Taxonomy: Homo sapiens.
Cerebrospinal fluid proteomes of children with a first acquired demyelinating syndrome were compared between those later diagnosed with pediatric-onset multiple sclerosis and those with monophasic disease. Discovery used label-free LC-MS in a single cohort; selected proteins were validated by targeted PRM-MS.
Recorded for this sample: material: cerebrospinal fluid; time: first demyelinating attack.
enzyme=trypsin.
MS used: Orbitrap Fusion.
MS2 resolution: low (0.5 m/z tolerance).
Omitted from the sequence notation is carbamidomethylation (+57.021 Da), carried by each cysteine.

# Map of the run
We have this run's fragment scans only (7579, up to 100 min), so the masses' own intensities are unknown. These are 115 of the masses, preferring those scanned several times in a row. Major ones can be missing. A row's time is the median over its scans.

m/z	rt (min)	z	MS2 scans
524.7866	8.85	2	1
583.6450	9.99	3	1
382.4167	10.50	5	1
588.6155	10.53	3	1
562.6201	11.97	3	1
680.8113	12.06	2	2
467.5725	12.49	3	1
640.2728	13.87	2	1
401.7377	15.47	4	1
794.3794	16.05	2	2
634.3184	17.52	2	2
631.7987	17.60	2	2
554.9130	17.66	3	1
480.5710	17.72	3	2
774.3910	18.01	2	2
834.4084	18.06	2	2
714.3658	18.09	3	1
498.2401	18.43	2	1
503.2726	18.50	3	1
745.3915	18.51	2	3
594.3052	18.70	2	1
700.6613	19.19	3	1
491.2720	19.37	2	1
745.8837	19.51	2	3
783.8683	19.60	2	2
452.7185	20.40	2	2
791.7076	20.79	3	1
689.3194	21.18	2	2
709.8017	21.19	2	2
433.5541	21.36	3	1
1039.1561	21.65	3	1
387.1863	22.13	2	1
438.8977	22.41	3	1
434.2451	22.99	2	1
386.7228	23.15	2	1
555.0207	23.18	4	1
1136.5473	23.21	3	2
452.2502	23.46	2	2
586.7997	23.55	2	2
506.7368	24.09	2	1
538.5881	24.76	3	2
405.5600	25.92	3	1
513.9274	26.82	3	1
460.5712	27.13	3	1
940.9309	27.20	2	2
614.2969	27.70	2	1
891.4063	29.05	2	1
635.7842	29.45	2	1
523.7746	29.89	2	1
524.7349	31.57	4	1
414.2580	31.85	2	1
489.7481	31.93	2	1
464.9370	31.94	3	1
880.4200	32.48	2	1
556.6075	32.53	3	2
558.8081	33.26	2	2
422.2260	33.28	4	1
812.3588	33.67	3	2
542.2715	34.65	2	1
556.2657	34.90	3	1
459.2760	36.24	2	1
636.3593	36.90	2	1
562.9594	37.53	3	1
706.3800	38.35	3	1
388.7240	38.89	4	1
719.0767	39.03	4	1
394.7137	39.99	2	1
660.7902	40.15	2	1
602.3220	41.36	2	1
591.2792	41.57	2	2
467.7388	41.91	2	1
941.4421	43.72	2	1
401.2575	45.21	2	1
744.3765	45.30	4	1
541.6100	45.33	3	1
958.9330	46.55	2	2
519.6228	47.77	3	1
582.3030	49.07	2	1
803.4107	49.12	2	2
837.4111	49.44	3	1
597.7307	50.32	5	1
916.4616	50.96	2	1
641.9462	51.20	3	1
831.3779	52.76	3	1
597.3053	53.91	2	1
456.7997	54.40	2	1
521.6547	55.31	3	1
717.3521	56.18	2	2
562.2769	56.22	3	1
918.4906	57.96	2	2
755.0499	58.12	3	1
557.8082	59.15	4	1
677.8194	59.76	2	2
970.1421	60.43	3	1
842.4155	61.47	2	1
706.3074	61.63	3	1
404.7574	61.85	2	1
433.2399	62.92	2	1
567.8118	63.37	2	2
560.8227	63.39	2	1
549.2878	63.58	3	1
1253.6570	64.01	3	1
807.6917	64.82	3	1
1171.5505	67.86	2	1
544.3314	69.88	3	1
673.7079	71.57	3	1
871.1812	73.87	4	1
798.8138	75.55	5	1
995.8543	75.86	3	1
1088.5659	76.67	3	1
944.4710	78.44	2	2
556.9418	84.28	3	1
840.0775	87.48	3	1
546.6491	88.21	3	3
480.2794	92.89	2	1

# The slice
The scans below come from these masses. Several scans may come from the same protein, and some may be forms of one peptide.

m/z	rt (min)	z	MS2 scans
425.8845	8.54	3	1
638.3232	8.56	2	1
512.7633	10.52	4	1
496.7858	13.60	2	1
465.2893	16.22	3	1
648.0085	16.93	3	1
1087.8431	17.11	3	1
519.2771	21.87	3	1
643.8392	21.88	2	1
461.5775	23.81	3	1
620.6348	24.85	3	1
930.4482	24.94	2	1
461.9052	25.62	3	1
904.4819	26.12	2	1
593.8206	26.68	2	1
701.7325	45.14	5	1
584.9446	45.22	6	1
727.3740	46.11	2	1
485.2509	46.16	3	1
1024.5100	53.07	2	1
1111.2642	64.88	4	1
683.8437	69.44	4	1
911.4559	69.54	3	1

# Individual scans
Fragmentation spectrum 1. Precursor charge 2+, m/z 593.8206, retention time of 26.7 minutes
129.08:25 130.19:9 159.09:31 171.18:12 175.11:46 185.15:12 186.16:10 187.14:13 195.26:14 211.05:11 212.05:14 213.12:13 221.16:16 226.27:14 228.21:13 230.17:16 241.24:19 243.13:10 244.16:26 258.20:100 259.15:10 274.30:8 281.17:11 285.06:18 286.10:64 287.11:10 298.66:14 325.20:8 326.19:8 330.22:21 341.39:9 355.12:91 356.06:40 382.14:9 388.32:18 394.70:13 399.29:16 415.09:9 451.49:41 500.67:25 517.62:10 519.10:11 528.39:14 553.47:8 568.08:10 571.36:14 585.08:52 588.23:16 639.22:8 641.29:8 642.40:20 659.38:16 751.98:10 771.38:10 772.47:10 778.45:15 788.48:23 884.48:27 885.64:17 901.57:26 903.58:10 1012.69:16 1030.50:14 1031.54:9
Candidates: {"WVIEAAEGRR": "almost certain, 99%"}
Identified fragments: 258.20 [a2]; 286.10 [b2]; 585.08 [p-H2O^2]; 175.11 [y1]; 451.49 [y8^2]; 884.48 [y8-NH3]; 901.57 [y8]; 788.48 [y7]; 330.22 [y6^2]; 642.40 [y6-NH3 or a6]; 388.32 [y3]; 885.64 [y8-NH3 13C]; 399.29 [b3]; 1012.69 [b9]; 588.23 [y5]; 659.38 [y6]; 571.36 [y5-NH3 or a5]; 528.39 [b4]

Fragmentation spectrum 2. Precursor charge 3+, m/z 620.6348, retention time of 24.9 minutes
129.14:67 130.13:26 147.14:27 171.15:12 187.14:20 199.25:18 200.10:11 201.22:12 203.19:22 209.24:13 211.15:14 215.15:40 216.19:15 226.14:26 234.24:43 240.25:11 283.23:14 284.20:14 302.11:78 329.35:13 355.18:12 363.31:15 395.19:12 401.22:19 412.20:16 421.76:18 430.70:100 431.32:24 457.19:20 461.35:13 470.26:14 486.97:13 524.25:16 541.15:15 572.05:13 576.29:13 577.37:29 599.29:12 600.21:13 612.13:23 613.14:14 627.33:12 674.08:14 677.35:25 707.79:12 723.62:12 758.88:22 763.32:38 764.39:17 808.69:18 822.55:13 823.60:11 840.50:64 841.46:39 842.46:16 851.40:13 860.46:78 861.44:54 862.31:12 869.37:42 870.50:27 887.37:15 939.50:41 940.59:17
Candidates: {"ENGEEAKELPGETLESK": "almost certain, 99%"}
Identified fragments: 430.70 [y8^2]; 860.46 [y8]; 129.14 [y1-H2O]; 861.44 [y8 13C]; 234.24 [y2]; 869.37 [b8-H2O]; 763.32 [y7]; 577.37 [y5]; 870.50 [b8-H2O 13C]; 147.14 [y1]; 226.14 [b2-H2O]; 764.39 [y7 13C]; 412.20 [b4-H2O]; 887.37 [b8]; 363.31 [y3]

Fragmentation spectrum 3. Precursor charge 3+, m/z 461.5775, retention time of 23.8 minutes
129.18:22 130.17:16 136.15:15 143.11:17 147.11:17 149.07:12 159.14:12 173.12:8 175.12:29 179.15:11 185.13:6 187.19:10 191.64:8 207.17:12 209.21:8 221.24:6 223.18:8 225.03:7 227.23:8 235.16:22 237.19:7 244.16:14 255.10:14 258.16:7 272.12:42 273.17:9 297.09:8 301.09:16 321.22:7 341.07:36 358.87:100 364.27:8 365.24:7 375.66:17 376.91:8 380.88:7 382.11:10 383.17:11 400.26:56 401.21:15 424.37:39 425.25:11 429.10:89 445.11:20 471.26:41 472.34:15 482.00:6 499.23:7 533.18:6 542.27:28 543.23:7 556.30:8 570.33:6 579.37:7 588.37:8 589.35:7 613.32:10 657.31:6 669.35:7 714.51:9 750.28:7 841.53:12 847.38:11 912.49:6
Candidates: {"VYHVGLGDAAQPR": "almost certain, 99%"}
Identified fragments: 400.26 [y3]; 272.12 [y2]; 471.26 [y4]; 175.12 [y1]; 542.27 [y5]; 235.16 [a2]; 472.34 [y4 13C]; 136.15 [immonium Y]; 401.21 [y3 13C]; 255.10 [y2-NH3]; 841.53 [b8]; 383.17 [y3-NH3 or b3-NH3]; 556.30 [b5 or b11^2]; 543.23 [y5 13C]; 499.23 [b4]; 669.35 [b6]; 657.31 [y6]; 912.49 [b9]

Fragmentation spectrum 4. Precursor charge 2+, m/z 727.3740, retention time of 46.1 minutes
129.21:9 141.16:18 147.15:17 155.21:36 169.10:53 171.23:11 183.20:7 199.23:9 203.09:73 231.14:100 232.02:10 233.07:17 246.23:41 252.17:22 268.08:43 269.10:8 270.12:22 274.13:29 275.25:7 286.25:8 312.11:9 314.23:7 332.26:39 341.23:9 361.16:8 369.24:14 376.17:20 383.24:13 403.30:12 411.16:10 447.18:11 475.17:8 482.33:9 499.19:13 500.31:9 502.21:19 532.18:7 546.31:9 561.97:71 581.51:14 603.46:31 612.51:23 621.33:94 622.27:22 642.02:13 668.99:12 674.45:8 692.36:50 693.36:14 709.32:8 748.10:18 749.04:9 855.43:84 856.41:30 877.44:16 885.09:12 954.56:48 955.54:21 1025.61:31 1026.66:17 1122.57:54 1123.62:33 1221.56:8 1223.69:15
Candidates: {"VMTPAVYAPYDVK": "almost certain, 99%"}
Identified fragments: 231.14 [b2]; 621.33 [y5]; 855.43 [y7]; 203.09 [a2]; 561.97 [y10^2]; 1122.57 [y10]; 692.36 [y6]; 954.56 [y8]; 246.23 [y2]; 332.26 [b3]; 1123.62 [y10 13C]; 1025.61 [y9]; 856.41 [y7 13C]; 612.51 [y11^2]; 622.27 [y5 13C]; 955.54 [y8 13C]; 147.15 [y1]; 1026.66 [y9 13C]; 1223.69 [y11]; 693.36 [y6 13C]; 668.99 [y12-H2O^2]; 411.16 [b4-H2O]; 482.33 [b5-H2O]; 129.21 [y1-H2O]; 500.31 [b5]; 361.16 [y3]; 314.23 [b3-H2O]

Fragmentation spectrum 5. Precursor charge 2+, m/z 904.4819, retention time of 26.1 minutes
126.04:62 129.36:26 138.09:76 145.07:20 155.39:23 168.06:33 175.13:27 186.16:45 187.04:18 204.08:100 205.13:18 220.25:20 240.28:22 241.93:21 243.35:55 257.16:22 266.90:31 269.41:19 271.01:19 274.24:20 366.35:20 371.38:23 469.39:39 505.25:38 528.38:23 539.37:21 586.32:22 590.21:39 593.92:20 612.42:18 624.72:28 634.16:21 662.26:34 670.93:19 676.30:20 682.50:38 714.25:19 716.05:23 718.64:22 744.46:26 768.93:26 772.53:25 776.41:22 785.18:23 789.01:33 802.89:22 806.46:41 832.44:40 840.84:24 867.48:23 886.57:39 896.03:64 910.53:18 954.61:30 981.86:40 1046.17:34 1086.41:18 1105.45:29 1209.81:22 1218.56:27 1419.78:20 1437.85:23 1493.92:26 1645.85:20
Candidates: {"NKQDLDINNITTYKK": "almost certain, 99%"}
Identified fragments: 243.35 [b2]; 981.86 [y8]; 662.26 [y11^2]; 371.38 [b3]; 867.48 [y7]; 1437.85 [y12]; 528.38 [b9^2]; 257.16 [y2-H2O]; 1209.81 [y10]; 539.37 [y4]; 1419.78 [y12-H2O]; 714.25 [b6]

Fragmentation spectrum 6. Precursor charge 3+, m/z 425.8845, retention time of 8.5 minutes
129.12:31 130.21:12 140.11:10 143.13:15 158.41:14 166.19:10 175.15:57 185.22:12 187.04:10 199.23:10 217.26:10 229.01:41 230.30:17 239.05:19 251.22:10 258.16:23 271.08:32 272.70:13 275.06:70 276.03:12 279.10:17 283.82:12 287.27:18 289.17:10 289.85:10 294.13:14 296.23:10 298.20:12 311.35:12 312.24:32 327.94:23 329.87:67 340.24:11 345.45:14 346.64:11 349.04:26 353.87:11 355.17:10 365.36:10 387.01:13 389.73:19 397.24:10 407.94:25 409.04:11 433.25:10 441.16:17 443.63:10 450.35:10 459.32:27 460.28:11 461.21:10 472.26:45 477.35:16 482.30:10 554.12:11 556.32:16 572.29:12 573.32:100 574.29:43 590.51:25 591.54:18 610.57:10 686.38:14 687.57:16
Candidates: {"HHTTLITCHR": "almost certain, 99%"}
Identified fragments: 573.32 [y4]; 275.06 [b2]; 175.15 [y1]; 472.26 [y3]; 574.29 [y4 13C]; 312.24 [y2]; 556.32 [y4-NH3]; 477.35 [b4]; 686.38 [y5]

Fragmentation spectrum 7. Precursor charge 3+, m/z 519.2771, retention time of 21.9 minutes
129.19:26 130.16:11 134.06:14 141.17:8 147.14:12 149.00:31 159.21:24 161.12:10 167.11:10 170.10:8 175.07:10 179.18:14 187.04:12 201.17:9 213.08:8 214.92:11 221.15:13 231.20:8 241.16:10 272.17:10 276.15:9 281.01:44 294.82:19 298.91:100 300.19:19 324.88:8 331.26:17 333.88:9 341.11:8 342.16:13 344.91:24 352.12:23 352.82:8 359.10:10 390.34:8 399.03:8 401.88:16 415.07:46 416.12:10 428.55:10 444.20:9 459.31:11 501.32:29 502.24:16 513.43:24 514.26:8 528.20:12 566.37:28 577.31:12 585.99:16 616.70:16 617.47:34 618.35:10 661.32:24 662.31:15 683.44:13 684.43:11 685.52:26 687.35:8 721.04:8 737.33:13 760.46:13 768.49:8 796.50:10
Candidates: {"WDRPQIVCTKPR": "almost certain, 99%"}
Identified fragments: 501.32 [y4 or y8^2]; 685.52 [y11^2]; 513.43 [p-H2O^3]; 661.32 [y5]; 342.16 [b5^2]; 683.44 [b5]; 760.46 [y6]; 528.20 [b8^2]; 796.50 [b6]; 175.07 [y1]; 272.17 [y2]; 399.03 [b6^2]

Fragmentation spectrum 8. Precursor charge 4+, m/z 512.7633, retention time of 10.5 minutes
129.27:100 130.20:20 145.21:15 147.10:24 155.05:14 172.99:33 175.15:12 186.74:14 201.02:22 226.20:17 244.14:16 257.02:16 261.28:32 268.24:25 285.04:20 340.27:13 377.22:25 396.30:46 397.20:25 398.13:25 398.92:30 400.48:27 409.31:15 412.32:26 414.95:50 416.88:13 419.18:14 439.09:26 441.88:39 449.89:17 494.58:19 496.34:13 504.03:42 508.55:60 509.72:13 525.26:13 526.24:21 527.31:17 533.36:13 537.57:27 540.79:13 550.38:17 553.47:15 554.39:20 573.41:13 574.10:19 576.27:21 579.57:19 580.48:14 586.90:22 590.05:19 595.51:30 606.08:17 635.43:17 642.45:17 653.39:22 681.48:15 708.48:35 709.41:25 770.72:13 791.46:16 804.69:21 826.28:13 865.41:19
Candidates: {"EALKFHPQKEAENQHNK": "almost certain, 99%"}
Identified fragments: 441.88 [y11^3]; 172.99 [a2]; 261.28 [y2]; 412.32 [b7^2]; 398.13 [y3]; 147.10 [y1]; 201.02 [b2]; 526.24 [y4]

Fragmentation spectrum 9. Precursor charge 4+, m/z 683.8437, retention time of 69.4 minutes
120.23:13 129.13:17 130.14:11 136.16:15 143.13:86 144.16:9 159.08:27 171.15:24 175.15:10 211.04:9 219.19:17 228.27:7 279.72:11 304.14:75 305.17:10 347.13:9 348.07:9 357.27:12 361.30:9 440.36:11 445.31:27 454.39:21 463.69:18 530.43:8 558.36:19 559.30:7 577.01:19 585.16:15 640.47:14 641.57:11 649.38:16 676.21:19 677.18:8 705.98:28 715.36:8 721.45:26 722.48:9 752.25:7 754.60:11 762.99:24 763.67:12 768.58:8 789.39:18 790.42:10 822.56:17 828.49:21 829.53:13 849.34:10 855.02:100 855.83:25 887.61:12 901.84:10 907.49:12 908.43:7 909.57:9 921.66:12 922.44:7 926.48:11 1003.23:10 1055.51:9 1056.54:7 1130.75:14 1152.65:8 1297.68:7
Candidates: {"GLPPLHIYWMNIELEHIEQDER": "almost certain, 99%"}
Identified fragments: 855.02 [y20^3]; 143.13 [a2]; 304.14 [y2]; 705.98 [y11^2]; 159.08 [immonium W]; 762.99 [y12^2]; 171.15 [b2]; 828.49 [y13^2]; 676.21 [y5]; 463.69 [y7^2]; 789.39 [y6]; 822.56 [y19^3]; 649.38 [y10^2]; 136.16 [immonium Y]; 921.66 [y14^2]; 926.48 [y7]; 790.42 [y6 13C]; 1003.23 [y15^2]; 175.15 [y1]; 1055.51 [y8]; 347.13 [b4-H2O]; 677.18 [y5 13C]; 1297.68 [y10]; 1056.54 [y8 13C]

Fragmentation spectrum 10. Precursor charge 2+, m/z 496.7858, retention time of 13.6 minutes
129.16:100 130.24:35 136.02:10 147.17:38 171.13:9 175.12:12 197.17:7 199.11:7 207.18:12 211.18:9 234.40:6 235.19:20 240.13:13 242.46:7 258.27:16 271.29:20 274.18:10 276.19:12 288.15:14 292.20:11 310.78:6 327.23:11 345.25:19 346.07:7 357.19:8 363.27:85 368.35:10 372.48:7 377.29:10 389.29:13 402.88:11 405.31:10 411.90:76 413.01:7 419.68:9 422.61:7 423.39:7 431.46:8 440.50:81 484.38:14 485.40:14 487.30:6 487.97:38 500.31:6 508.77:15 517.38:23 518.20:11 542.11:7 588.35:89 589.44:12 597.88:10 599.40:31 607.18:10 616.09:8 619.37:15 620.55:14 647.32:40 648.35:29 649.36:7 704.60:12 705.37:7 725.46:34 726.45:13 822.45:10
Candidates: {"LGPHAQLTR": "almost certain, 99%"}
Identified fragments: 588.35 [y5]; 363.27 [y6^2]; 440.50 [y8^2]; 411.90 [y7^2]; 487.97 [p-H2O^2]; 725.46 [y6]; 517.38 [y4]; 258.27 [y2-H2O]; 389.29 [y3]; 726.45 [y6 13C]; 240.13 [a3]; 589.44 [y5 13C]; 175.12 [y1]; 276.19 [y2]; 518.20 [y4 13C]; 822.45 [y7]; 405.31 [b4]; 171.13 [b2]; 500.31 [y4-NH3]

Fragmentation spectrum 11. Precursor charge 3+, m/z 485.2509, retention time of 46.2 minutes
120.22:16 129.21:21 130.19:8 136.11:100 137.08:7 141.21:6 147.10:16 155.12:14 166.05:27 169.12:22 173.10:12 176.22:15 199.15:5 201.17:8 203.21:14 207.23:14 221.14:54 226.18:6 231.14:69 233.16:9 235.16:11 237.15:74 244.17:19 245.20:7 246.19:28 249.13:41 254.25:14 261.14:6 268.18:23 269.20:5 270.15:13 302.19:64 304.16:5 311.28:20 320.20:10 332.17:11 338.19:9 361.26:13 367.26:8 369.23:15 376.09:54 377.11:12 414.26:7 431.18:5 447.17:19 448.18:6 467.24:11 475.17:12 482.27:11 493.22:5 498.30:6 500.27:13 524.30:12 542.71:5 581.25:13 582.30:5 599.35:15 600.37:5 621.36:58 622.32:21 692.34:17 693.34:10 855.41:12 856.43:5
The same neutral mass as scan 4, at another charge and at about the same time. Recurring here: scan 4's b3, b5, y1, y2, y3, y5, y6 and y7.
Candidates: {"VMTPAVYAPYDVK": "almost certain, 99%"}
Identified fragments: 136.11 [immonium Y]; 231.14 [b2]; 621.36 [y5]; 246.19 [y2]; 622.32 [y5 13C]; 311.28 [y5^2]; 692.34 [y6]; 147.10 [y1]; 599.35 [b6]; 203.21 [a2]; 361.26 [y3]; 500.27 [b5]; 855.41 [y7]; 524.30 [y4]; 482.27 [b5-H2O]; 332.17 [b3]; 856.43 [y7 13C]; 304.16 [a3]; 600.37 [b6 13C]

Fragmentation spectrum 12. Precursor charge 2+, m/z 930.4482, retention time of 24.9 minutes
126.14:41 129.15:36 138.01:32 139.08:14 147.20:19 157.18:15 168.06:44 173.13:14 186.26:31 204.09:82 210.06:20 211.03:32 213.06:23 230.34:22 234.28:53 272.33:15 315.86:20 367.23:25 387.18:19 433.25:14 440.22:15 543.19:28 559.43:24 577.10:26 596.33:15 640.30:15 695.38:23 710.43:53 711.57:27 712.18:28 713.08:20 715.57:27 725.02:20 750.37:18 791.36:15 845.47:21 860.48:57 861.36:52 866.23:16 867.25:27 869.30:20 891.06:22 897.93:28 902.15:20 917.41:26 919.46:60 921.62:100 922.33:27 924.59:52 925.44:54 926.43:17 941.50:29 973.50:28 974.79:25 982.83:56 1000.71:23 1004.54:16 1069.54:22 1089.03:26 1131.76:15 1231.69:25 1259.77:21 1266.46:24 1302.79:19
Same neutral mass as scan 2, in a different charge state and at about the same time. Recurring here: scan 2's y1, y2, y5 and y8.
Candidates: {"ENGEEAKELPGETLESK": "almost certain, 99%"}
Identified fragments: 921.62 [p-H2O^2]; 860.48 [y8]; 234.28 [y2]; 129.15 [y1-H2O]; 973.50 [y9]; 577.10 [y5]; 559.43 [y5-H2O or b5]; 1266.46 [b12-NH3]; 869.30 [b8-H2O]; 147.20 [y1]; 866.23 [y16^2]

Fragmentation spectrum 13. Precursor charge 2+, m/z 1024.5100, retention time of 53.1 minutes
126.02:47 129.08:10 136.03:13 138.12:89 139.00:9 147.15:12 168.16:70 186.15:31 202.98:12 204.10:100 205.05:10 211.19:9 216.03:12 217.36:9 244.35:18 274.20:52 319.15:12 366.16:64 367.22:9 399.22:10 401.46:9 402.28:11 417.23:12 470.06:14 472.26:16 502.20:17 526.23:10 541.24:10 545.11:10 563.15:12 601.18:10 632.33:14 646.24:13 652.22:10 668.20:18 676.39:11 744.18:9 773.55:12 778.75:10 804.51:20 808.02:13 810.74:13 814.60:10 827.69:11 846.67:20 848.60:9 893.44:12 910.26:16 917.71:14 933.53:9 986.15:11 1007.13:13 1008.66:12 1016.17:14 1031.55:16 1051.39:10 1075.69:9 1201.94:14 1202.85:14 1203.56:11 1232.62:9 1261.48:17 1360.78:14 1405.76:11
Candidates: {"LSSEGTLEISNIQIEDSGR": "highly likely, 90%"}
Identified fragments: 804.51 [y7]; 1031.55 [y9]; 917.71 [y8]; 1360.78 [y12]; 563.15 [y5]; 417.23 [b4]; 319.15 [y3]; 676.39 [y6]; 399.22 [b4-H2O]

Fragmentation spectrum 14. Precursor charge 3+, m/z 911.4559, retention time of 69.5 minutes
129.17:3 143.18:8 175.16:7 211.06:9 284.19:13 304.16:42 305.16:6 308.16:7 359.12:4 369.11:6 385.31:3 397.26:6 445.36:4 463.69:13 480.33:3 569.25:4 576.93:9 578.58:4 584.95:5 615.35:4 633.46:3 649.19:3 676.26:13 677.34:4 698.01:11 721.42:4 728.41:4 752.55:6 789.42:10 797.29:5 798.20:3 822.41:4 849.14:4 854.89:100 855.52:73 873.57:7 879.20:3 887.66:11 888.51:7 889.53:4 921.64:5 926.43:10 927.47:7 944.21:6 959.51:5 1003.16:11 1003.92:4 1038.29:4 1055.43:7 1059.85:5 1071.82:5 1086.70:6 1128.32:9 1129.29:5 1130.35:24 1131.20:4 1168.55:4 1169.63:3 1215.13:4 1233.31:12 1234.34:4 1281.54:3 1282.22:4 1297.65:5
The same neutral mass as scan 9, at another charge and at about the same time. Recurring here: that scan's y6, y7, y7^2, y8, y10, y14^2, y15^2 and y20^3.
Candidates: {"GLPPLHIYWMNIELEHIEQDER": "almost certain, 99%"}
Identified fragments: 854.89 [y20^3]; 304.16 [y2]; 676.26 [y5]; 463.69 [y7^2]; 1233.31 [y19^2]; 1003.16 [y15^2]; 789.42 [y6]; 926.43 [y7]; 1128.32 [y17^2]; 143.18 [a2]; 873.57 [b8-H2O]; 927.47 [y7 13C]; 175.16 [y1]; 1055.43 [y8]; 308.16 [b6^2]; 921.64 [y14^2]; 1297.65 [y10]; 677.34 [y5 13C]; 1168.55 [y9]; 728.41 [b7]; 615.35 [b6]; 1215.13 [b20^2]; 1169.63 [y9 13C]; 1281.54 [y20^2]

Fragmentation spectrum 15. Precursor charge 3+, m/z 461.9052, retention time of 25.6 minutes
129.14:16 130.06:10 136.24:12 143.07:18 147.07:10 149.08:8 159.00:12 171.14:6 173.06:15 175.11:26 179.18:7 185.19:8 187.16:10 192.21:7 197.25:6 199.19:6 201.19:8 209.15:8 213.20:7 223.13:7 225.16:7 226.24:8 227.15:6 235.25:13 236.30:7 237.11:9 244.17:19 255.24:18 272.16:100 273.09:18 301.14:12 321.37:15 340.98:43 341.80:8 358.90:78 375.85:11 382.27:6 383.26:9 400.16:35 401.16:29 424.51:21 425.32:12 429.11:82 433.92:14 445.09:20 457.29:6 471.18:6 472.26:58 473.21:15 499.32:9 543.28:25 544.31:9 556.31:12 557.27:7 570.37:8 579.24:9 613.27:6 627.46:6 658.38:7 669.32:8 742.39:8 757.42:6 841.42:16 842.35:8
Relative to scan 3, the neutral mass is about 0.98 Da heavier. The peaks in common include scan 3's b4, b6, b8, y1 and y2.
Candidates: {"VYHVGLGDAAQ(+0.98)PR": "almost certain, 98%"}
Identified fragments: 272.16 [y2]; 429.11 [y12^3]; 472.26 [y4]; 400.16 [b3]; 401.16 [y3]; 175.11 [y1]; 543.28 [y5]; 841.42 [b8]; 473.21 [y4 13C]; 556.31 [b5]; 544.31 [y5 13C]; 499.32 [b4]; 669.32 [b6]; 842.35 [b8 13C]; 658.38 [y6]; 382.27 [b3-H2O]

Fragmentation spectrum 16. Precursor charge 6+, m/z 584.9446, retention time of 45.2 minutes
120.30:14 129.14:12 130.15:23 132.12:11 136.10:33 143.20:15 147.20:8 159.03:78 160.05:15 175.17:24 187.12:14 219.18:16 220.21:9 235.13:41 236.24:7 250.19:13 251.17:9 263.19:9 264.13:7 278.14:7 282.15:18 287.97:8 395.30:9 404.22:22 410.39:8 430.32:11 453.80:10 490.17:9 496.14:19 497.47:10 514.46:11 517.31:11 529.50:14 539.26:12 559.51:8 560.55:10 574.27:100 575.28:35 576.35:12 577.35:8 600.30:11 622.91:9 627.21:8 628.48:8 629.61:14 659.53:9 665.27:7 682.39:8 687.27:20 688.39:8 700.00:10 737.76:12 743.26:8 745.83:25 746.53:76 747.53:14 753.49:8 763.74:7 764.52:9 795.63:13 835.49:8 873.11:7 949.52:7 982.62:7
Candidates: {"SGHLTSVHSPEEHSFINSFGHENTWIGLNDR": "almost certain, 99%"}
Identified fragments: 574.27 [y5]; 159.03 [immonium W]; 575.28 [y5 13C]; 175.17 [y1]; 404.22 [y3]; 687.27 [y6]; 282.15 [b3]; 517.31 [y4]; 700.00 [b13^2]; 453.80 [b9^2]; 395.30 [b4]; 688.39 [y6 13C]; 410.39 [b8^2]; 682.39 [b7]

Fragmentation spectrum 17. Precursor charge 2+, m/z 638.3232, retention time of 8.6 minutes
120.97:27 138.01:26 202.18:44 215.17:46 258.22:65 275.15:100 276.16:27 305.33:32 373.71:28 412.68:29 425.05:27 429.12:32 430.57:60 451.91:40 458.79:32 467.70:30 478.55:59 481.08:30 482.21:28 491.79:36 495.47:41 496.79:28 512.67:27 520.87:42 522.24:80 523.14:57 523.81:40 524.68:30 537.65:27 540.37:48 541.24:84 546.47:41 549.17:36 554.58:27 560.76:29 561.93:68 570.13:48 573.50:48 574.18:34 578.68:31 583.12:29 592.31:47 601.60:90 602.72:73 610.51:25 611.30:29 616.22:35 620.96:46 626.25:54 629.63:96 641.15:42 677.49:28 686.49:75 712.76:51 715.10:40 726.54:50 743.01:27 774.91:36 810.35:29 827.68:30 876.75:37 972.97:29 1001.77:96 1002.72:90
Same neutral mass as scan 6, in a different charge state and at about the same time. Shared peaks include that scan's b2, y4 and y5.
Candidates: {"HHTTLITCHR": "highly likely, 90%"}
Identified fragments: 275.15 [b2]; 629.63 [p-H2O^2]; 1001.77 [y8]; 686.49 [y5]; 570.13 [y9^2]; 573.50 [y4]

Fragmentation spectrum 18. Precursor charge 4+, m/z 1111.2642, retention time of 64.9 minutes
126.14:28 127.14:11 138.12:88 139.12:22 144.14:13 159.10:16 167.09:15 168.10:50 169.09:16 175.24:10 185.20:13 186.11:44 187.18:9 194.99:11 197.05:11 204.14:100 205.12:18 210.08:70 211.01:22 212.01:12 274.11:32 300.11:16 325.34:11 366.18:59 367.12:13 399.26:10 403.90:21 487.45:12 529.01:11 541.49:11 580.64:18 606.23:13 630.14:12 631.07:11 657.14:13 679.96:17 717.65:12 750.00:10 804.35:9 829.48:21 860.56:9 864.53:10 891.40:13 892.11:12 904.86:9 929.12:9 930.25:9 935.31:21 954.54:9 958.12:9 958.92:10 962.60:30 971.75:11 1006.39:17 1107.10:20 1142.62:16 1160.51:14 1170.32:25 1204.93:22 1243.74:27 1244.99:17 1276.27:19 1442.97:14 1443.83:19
Candidates: {"AMCGGELSEPAGVVLSPDWPQSYSPGQDCVWGVHVQEEKR": "highly likely, 90%"}
Identified fragments: 962.60 [y16^2 or y24^3]; 1243.74 [y21^2]; 935.31 [b9]; 1107.10 [p-H2O^4]; 159.10 [immonium W]; 1442.97 [y24^2]; 1160.51 [b12]; 606.23 [b6]; 541.49 [y9^2]; 175.24 [y1]

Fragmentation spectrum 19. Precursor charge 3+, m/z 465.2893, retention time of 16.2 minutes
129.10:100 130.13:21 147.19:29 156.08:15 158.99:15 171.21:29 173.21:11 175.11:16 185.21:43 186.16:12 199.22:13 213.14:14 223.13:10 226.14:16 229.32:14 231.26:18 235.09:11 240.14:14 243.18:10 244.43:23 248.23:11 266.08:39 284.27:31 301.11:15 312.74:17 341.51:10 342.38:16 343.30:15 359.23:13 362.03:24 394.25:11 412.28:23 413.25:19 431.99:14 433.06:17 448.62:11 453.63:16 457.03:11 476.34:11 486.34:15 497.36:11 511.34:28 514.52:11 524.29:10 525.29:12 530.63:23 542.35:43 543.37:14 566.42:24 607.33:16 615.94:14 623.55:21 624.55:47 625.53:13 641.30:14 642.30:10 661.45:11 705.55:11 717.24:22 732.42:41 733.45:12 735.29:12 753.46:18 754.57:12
Candidates: {"QELPVRLANILK": "about even, 55%"}
Identified fragments: 129.10 [y1-H2O]; 624.55 [b11^2]; 284.27 [b5^2]; 147.19 [y1]; 511.34 [b9^2]; 240.14 [b2-H2O]

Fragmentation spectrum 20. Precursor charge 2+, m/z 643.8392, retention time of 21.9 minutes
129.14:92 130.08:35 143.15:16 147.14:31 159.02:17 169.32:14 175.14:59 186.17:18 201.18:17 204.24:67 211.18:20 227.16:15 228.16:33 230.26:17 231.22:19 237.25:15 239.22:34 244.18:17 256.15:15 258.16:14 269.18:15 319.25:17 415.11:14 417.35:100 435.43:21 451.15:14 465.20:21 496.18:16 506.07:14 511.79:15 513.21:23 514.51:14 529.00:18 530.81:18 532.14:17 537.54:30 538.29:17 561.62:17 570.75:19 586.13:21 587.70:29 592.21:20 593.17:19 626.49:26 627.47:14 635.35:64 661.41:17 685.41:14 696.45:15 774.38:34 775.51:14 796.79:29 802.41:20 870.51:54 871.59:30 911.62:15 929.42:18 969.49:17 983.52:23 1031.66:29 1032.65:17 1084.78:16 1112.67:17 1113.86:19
Candidates: {"VRQELEDLER": "almost certain, 99%"}
Identified fragments: 417.35 [y3]; 175.14 [y1]; 870.51 [b7]; 774.38 [y6]; 239.22 [b2-NH3]; 228.16 [a2]; 871.59 [b7 13C]; 1031.66 [y8]; 626.49 [b5]; 513.21 [b4]; 983.52 [b8]; 1112.67 [b9]; 532.14 [y4]; 661.41 [y5]; 1032.65 [y8 13C]; 496.18 [b4-NH3]; 256.15 [b2]; 627.47 [b5 13C]; 775.51 [y6 13C]

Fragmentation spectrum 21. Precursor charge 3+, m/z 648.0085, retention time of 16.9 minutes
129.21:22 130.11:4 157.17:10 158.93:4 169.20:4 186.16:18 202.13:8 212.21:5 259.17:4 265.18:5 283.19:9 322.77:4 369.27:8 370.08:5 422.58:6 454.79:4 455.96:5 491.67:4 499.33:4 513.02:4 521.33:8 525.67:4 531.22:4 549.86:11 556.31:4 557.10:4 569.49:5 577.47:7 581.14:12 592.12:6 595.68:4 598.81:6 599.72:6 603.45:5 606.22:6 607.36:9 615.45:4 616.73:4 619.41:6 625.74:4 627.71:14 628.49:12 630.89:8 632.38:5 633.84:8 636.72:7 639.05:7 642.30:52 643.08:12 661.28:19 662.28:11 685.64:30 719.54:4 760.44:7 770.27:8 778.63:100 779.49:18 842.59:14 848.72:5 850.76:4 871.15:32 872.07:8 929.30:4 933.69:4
Against scan 7, this peptide measures about 386.19 Da heavier. Shared peaks include that scan's y5, y6 and y11^2.
Candidates: {"SNGKWDRPQIVCTKPR": "almost certain, 99%"}
Identified fragments: 778.63 [y12^2]; 642.30 [p-H2O^3]; 871.15 [y14^2]; 685.64 [y11^2]; 661.28 [y5]; 627.71 [y10^2]; 842.59 [y13^2]; 581.14 [y14^3]; 549.86 [y9^2]; 662.28 [y5 13C]; 157.17 [y1-H2O]; 202.13 [b2]; 369.27 [b4-H2O]; 760.44 [y6]; 259.17 [b3]

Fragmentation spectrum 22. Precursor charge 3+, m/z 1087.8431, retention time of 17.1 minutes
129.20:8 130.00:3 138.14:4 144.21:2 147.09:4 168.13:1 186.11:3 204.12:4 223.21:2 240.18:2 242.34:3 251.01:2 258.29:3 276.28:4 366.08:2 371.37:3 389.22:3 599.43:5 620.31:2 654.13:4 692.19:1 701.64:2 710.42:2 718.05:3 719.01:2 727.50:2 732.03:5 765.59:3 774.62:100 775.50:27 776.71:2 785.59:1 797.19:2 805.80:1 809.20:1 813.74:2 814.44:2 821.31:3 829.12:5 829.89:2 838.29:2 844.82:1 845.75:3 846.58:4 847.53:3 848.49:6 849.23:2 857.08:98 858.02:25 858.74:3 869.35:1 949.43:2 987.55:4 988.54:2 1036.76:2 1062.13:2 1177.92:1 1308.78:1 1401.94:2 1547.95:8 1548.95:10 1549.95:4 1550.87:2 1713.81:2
Candidates: unassigned

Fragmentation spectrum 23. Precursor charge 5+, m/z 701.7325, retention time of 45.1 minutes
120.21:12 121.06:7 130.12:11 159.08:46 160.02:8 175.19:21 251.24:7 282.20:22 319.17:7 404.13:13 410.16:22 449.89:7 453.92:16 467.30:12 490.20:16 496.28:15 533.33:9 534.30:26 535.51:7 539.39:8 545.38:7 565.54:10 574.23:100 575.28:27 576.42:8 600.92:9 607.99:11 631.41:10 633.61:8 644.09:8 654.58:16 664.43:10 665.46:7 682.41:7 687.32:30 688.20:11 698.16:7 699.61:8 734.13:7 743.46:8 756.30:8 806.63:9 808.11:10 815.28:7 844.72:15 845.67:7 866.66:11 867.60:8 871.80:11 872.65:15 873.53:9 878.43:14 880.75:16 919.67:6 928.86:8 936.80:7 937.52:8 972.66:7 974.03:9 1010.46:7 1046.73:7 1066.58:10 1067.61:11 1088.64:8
Same neutral mass as scan 16, in a different charge state and at about the same time. Shared peaks include that scan's b3, b7, b8^2, b9^2, y1, y3, y5 and y6.
Candidates: {"SGHLTSVHSPEEHSFINSFGHENTWIGLNDR": "almost certain, 99%"}
Identified fragments: 574.23 [y5]; 159.08 [immonium W]; 687.32 [y6]; 575.28 [y5 13C]; 282.20 [b3]; 410.16 [b8^2]; 175.19 [y1]; 880.75 [y15^2]; 453.92 [b9^2]; 496.28 [b5]; 878.43 [a9 or b24^3]; 404.13 [y3]; 120.21 [immonium F]; 688.20 [y6 13C]; 631.41 [b12^2]; 808.11 [b15-H2O^2]; 664.43 [b7-H2O]; 806.63 [b22^3]; 974.03 [b18^2]; 1088.64 [y9]; 743.46 [b14^2]; 682.41 [b7]; 936.80 [y16^2]; 698.16 [p-H2O^5]; 1010.46 [y17^2]

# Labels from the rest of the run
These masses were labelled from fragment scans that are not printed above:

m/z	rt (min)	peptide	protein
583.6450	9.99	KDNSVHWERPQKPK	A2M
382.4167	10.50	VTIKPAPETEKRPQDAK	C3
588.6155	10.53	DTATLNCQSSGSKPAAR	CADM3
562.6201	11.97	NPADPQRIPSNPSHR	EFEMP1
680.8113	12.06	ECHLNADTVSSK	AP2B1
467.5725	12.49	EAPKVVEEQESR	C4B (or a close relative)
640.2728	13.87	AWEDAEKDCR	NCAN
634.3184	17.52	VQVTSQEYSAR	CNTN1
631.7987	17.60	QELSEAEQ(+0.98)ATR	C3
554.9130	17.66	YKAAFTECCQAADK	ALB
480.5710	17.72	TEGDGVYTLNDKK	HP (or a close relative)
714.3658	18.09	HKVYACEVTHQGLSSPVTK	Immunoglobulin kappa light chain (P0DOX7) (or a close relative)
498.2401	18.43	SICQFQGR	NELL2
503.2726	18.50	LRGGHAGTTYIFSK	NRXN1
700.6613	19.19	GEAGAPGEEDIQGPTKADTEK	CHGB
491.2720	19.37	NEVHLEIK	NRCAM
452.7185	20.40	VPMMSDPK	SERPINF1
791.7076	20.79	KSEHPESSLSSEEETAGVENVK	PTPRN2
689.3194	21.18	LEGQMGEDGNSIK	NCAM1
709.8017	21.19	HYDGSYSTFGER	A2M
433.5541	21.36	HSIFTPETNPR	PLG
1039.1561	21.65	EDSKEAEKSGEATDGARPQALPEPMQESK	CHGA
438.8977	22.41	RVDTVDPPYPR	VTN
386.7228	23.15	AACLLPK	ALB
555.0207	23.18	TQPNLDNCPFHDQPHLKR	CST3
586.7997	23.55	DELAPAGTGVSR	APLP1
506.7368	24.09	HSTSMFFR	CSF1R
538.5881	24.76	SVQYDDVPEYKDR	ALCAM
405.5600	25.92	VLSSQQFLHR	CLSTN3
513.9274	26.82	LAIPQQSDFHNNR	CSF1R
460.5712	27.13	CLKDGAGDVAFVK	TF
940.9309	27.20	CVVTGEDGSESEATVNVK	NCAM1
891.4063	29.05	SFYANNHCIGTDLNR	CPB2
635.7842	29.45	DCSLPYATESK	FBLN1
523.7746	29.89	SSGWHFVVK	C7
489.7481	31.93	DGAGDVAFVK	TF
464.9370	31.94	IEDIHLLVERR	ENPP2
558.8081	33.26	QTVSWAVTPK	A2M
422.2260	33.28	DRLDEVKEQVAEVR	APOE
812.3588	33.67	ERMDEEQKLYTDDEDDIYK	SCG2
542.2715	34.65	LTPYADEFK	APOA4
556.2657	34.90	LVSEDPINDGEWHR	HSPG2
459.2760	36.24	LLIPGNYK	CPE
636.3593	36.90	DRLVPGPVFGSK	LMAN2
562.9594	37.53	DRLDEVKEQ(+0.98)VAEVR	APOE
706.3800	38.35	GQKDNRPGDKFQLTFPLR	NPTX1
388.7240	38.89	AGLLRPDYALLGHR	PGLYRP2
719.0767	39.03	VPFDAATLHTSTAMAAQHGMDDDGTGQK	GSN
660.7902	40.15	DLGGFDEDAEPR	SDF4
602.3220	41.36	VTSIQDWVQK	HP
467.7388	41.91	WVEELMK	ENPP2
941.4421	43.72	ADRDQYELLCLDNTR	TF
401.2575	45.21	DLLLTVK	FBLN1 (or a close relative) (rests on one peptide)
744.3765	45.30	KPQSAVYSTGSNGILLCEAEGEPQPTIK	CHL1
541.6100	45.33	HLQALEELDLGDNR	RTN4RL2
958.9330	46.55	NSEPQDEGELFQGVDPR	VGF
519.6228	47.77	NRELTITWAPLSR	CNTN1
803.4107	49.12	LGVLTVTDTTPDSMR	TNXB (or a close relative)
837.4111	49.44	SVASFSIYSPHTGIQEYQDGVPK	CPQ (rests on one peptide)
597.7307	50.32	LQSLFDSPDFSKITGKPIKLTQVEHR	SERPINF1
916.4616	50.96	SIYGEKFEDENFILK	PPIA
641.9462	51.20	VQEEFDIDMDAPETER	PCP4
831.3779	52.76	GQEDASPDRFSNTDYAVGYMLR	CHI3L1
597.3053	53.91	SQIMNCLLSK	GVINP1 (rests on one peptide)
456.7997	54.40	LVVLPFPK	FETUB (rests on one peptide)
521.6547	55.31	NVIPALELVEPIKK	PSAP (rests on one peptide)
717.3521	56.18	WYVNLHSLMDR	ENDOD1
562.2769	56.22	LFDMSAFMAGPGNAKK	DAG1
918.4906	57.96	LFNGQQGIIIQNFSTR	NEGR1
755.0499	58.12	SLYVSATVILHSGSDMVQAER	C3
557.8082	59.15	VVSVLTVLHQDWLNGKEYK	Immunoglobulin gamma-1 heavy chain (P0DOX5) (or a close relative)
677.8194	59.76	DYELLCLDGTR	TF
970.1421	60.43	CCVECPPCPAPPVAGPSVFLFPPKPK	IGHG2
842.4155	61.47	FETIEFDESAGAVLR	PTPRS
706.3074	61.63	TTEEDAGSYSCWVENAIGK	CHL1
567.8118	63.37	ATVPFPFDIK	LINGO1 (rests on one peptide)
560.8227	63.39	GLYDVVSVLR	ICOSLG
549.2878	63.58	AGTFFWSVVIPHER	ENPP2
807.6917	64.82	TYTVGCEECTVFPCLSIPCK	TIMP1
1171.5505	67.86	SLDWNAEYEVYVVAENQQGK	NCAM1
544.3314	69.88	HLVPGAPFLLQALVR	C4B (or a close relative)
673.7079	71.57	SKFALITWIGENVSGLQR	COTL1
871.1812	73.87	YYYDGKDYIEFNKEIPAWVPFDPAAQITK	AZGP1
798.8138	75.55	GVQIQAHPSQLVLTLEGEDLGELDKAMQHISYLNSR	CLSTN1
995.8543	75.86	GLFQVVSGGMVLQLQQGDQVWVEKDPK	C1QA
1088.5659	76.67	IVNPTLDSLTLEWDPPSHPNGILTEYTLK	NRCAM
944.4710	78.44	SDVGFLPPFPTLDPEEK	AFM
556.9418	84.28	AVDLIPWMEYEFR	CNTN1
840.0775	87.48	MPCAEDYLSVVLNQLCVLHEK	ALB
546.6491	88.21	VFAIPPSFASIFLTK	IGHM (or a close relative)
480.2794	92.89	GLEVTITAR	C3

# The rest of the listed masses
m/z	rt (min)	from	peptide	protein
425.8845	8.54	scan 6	HHTTLITCHR	TMEM132A
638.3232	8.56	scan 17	HHTTLITCHR	TMEM132A
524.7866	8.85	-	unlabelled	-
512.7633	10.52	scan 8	EALKFHPQKEAENQHNK	B4GAT1
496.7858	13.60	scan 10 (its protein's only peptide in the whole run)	LGPHAQLTR	SORCS2 (rests on one peptide)
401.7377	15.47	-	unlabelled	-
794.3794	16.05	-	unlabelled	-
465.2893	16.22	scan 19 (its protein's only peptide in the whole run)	QELPVRLANILK (uncertain)	PDK4, if the peptide is right (rests on one peptide)
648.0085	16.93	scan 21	SNGKWDRPQIVCTKPR	NCAN
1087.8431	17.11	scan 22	unlabelled	-
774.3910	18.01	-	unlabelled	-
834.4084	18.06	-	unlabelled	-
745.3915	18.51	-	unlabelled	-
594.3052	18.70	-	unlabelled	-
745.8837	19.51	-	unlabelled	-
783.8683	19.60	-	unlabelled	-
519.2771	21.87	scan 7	WDRPQIVCTKPR	NCAN
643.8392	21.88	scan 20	VRQELEDLER	DKK3
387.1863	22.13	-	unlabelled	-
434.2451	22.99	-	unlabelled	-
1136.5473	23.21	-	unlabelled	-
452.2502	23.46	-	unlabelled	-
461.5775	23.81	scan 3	VYHVGLGDAAQPR	SULF2
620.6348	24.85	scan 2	ENGEEAKELPGETLESK	CGREF1
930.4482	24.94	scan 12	ENGEEAKELPGETLESK	CGREF1
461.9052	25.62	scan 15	VYHVGLGDAAQ(+0.98)PR	SULF2
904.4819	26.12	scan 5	NKQDLDINNITTYKK	CALB1
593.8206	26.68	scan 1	WVIEAAEGRR	SEZ6L2
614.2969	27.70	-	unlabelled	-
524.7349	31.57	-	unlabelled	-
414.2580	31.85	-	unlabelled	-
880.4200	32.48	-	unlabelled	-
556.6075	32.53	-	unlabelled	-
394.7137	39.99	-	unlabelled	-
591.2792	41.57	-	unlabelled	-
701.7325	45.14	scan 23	SGHLTSVHSPEEHSFINSFGHENTWIGLNDR	NCAN
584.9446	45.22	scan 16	SGHLTSVHSPEEHSFINSFGHENTWIGLNDR	NCAN
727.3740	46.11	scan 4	VMTPAVYAPYDVK	CHL1
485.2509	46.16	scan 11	VMTPAVYAPYDVK	CHL1
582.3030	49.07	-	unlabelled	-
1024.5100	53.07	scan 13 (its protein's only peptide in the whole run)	LSSEGTLEISNIQIEDSGR	LRRN1 (rests on one peptide)
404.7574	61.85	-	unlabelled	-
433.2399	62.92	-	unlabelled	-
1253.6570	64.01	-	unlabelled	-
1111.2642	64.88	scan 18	AMCGGELSEPAGVVLSPDWPQSYSPGQDCVWGVHVQEEKR	SEZ6L2
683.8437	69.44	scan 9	GLPPLHIYWMNIELEHIEQDER	CHL1
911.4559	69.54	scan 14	GLPPLHIYWMNIELEHIEQDER	CHL1

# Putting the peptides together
- Scans 1 and 18: 2 peptides of Seizure 6-like protein 2 (SEZ6L2, Q6UXD5). These scans cover residues 378-387 and 525-564 of its 910 residues.
- Scans 4, 9, 11 and 14: 2 peptides of Neural cell adhesion molecule L1-like protein (CHL1, O00533). These scans cover residues 158-179 and 772-784 of its 1208 residues.
- Scans 7, 16, 21 and 23: 3 peptides of Neurocan core protein (NCAN, O14594). These scans cover residues 1120-1150 and 1260-1275 of its 1321 residues.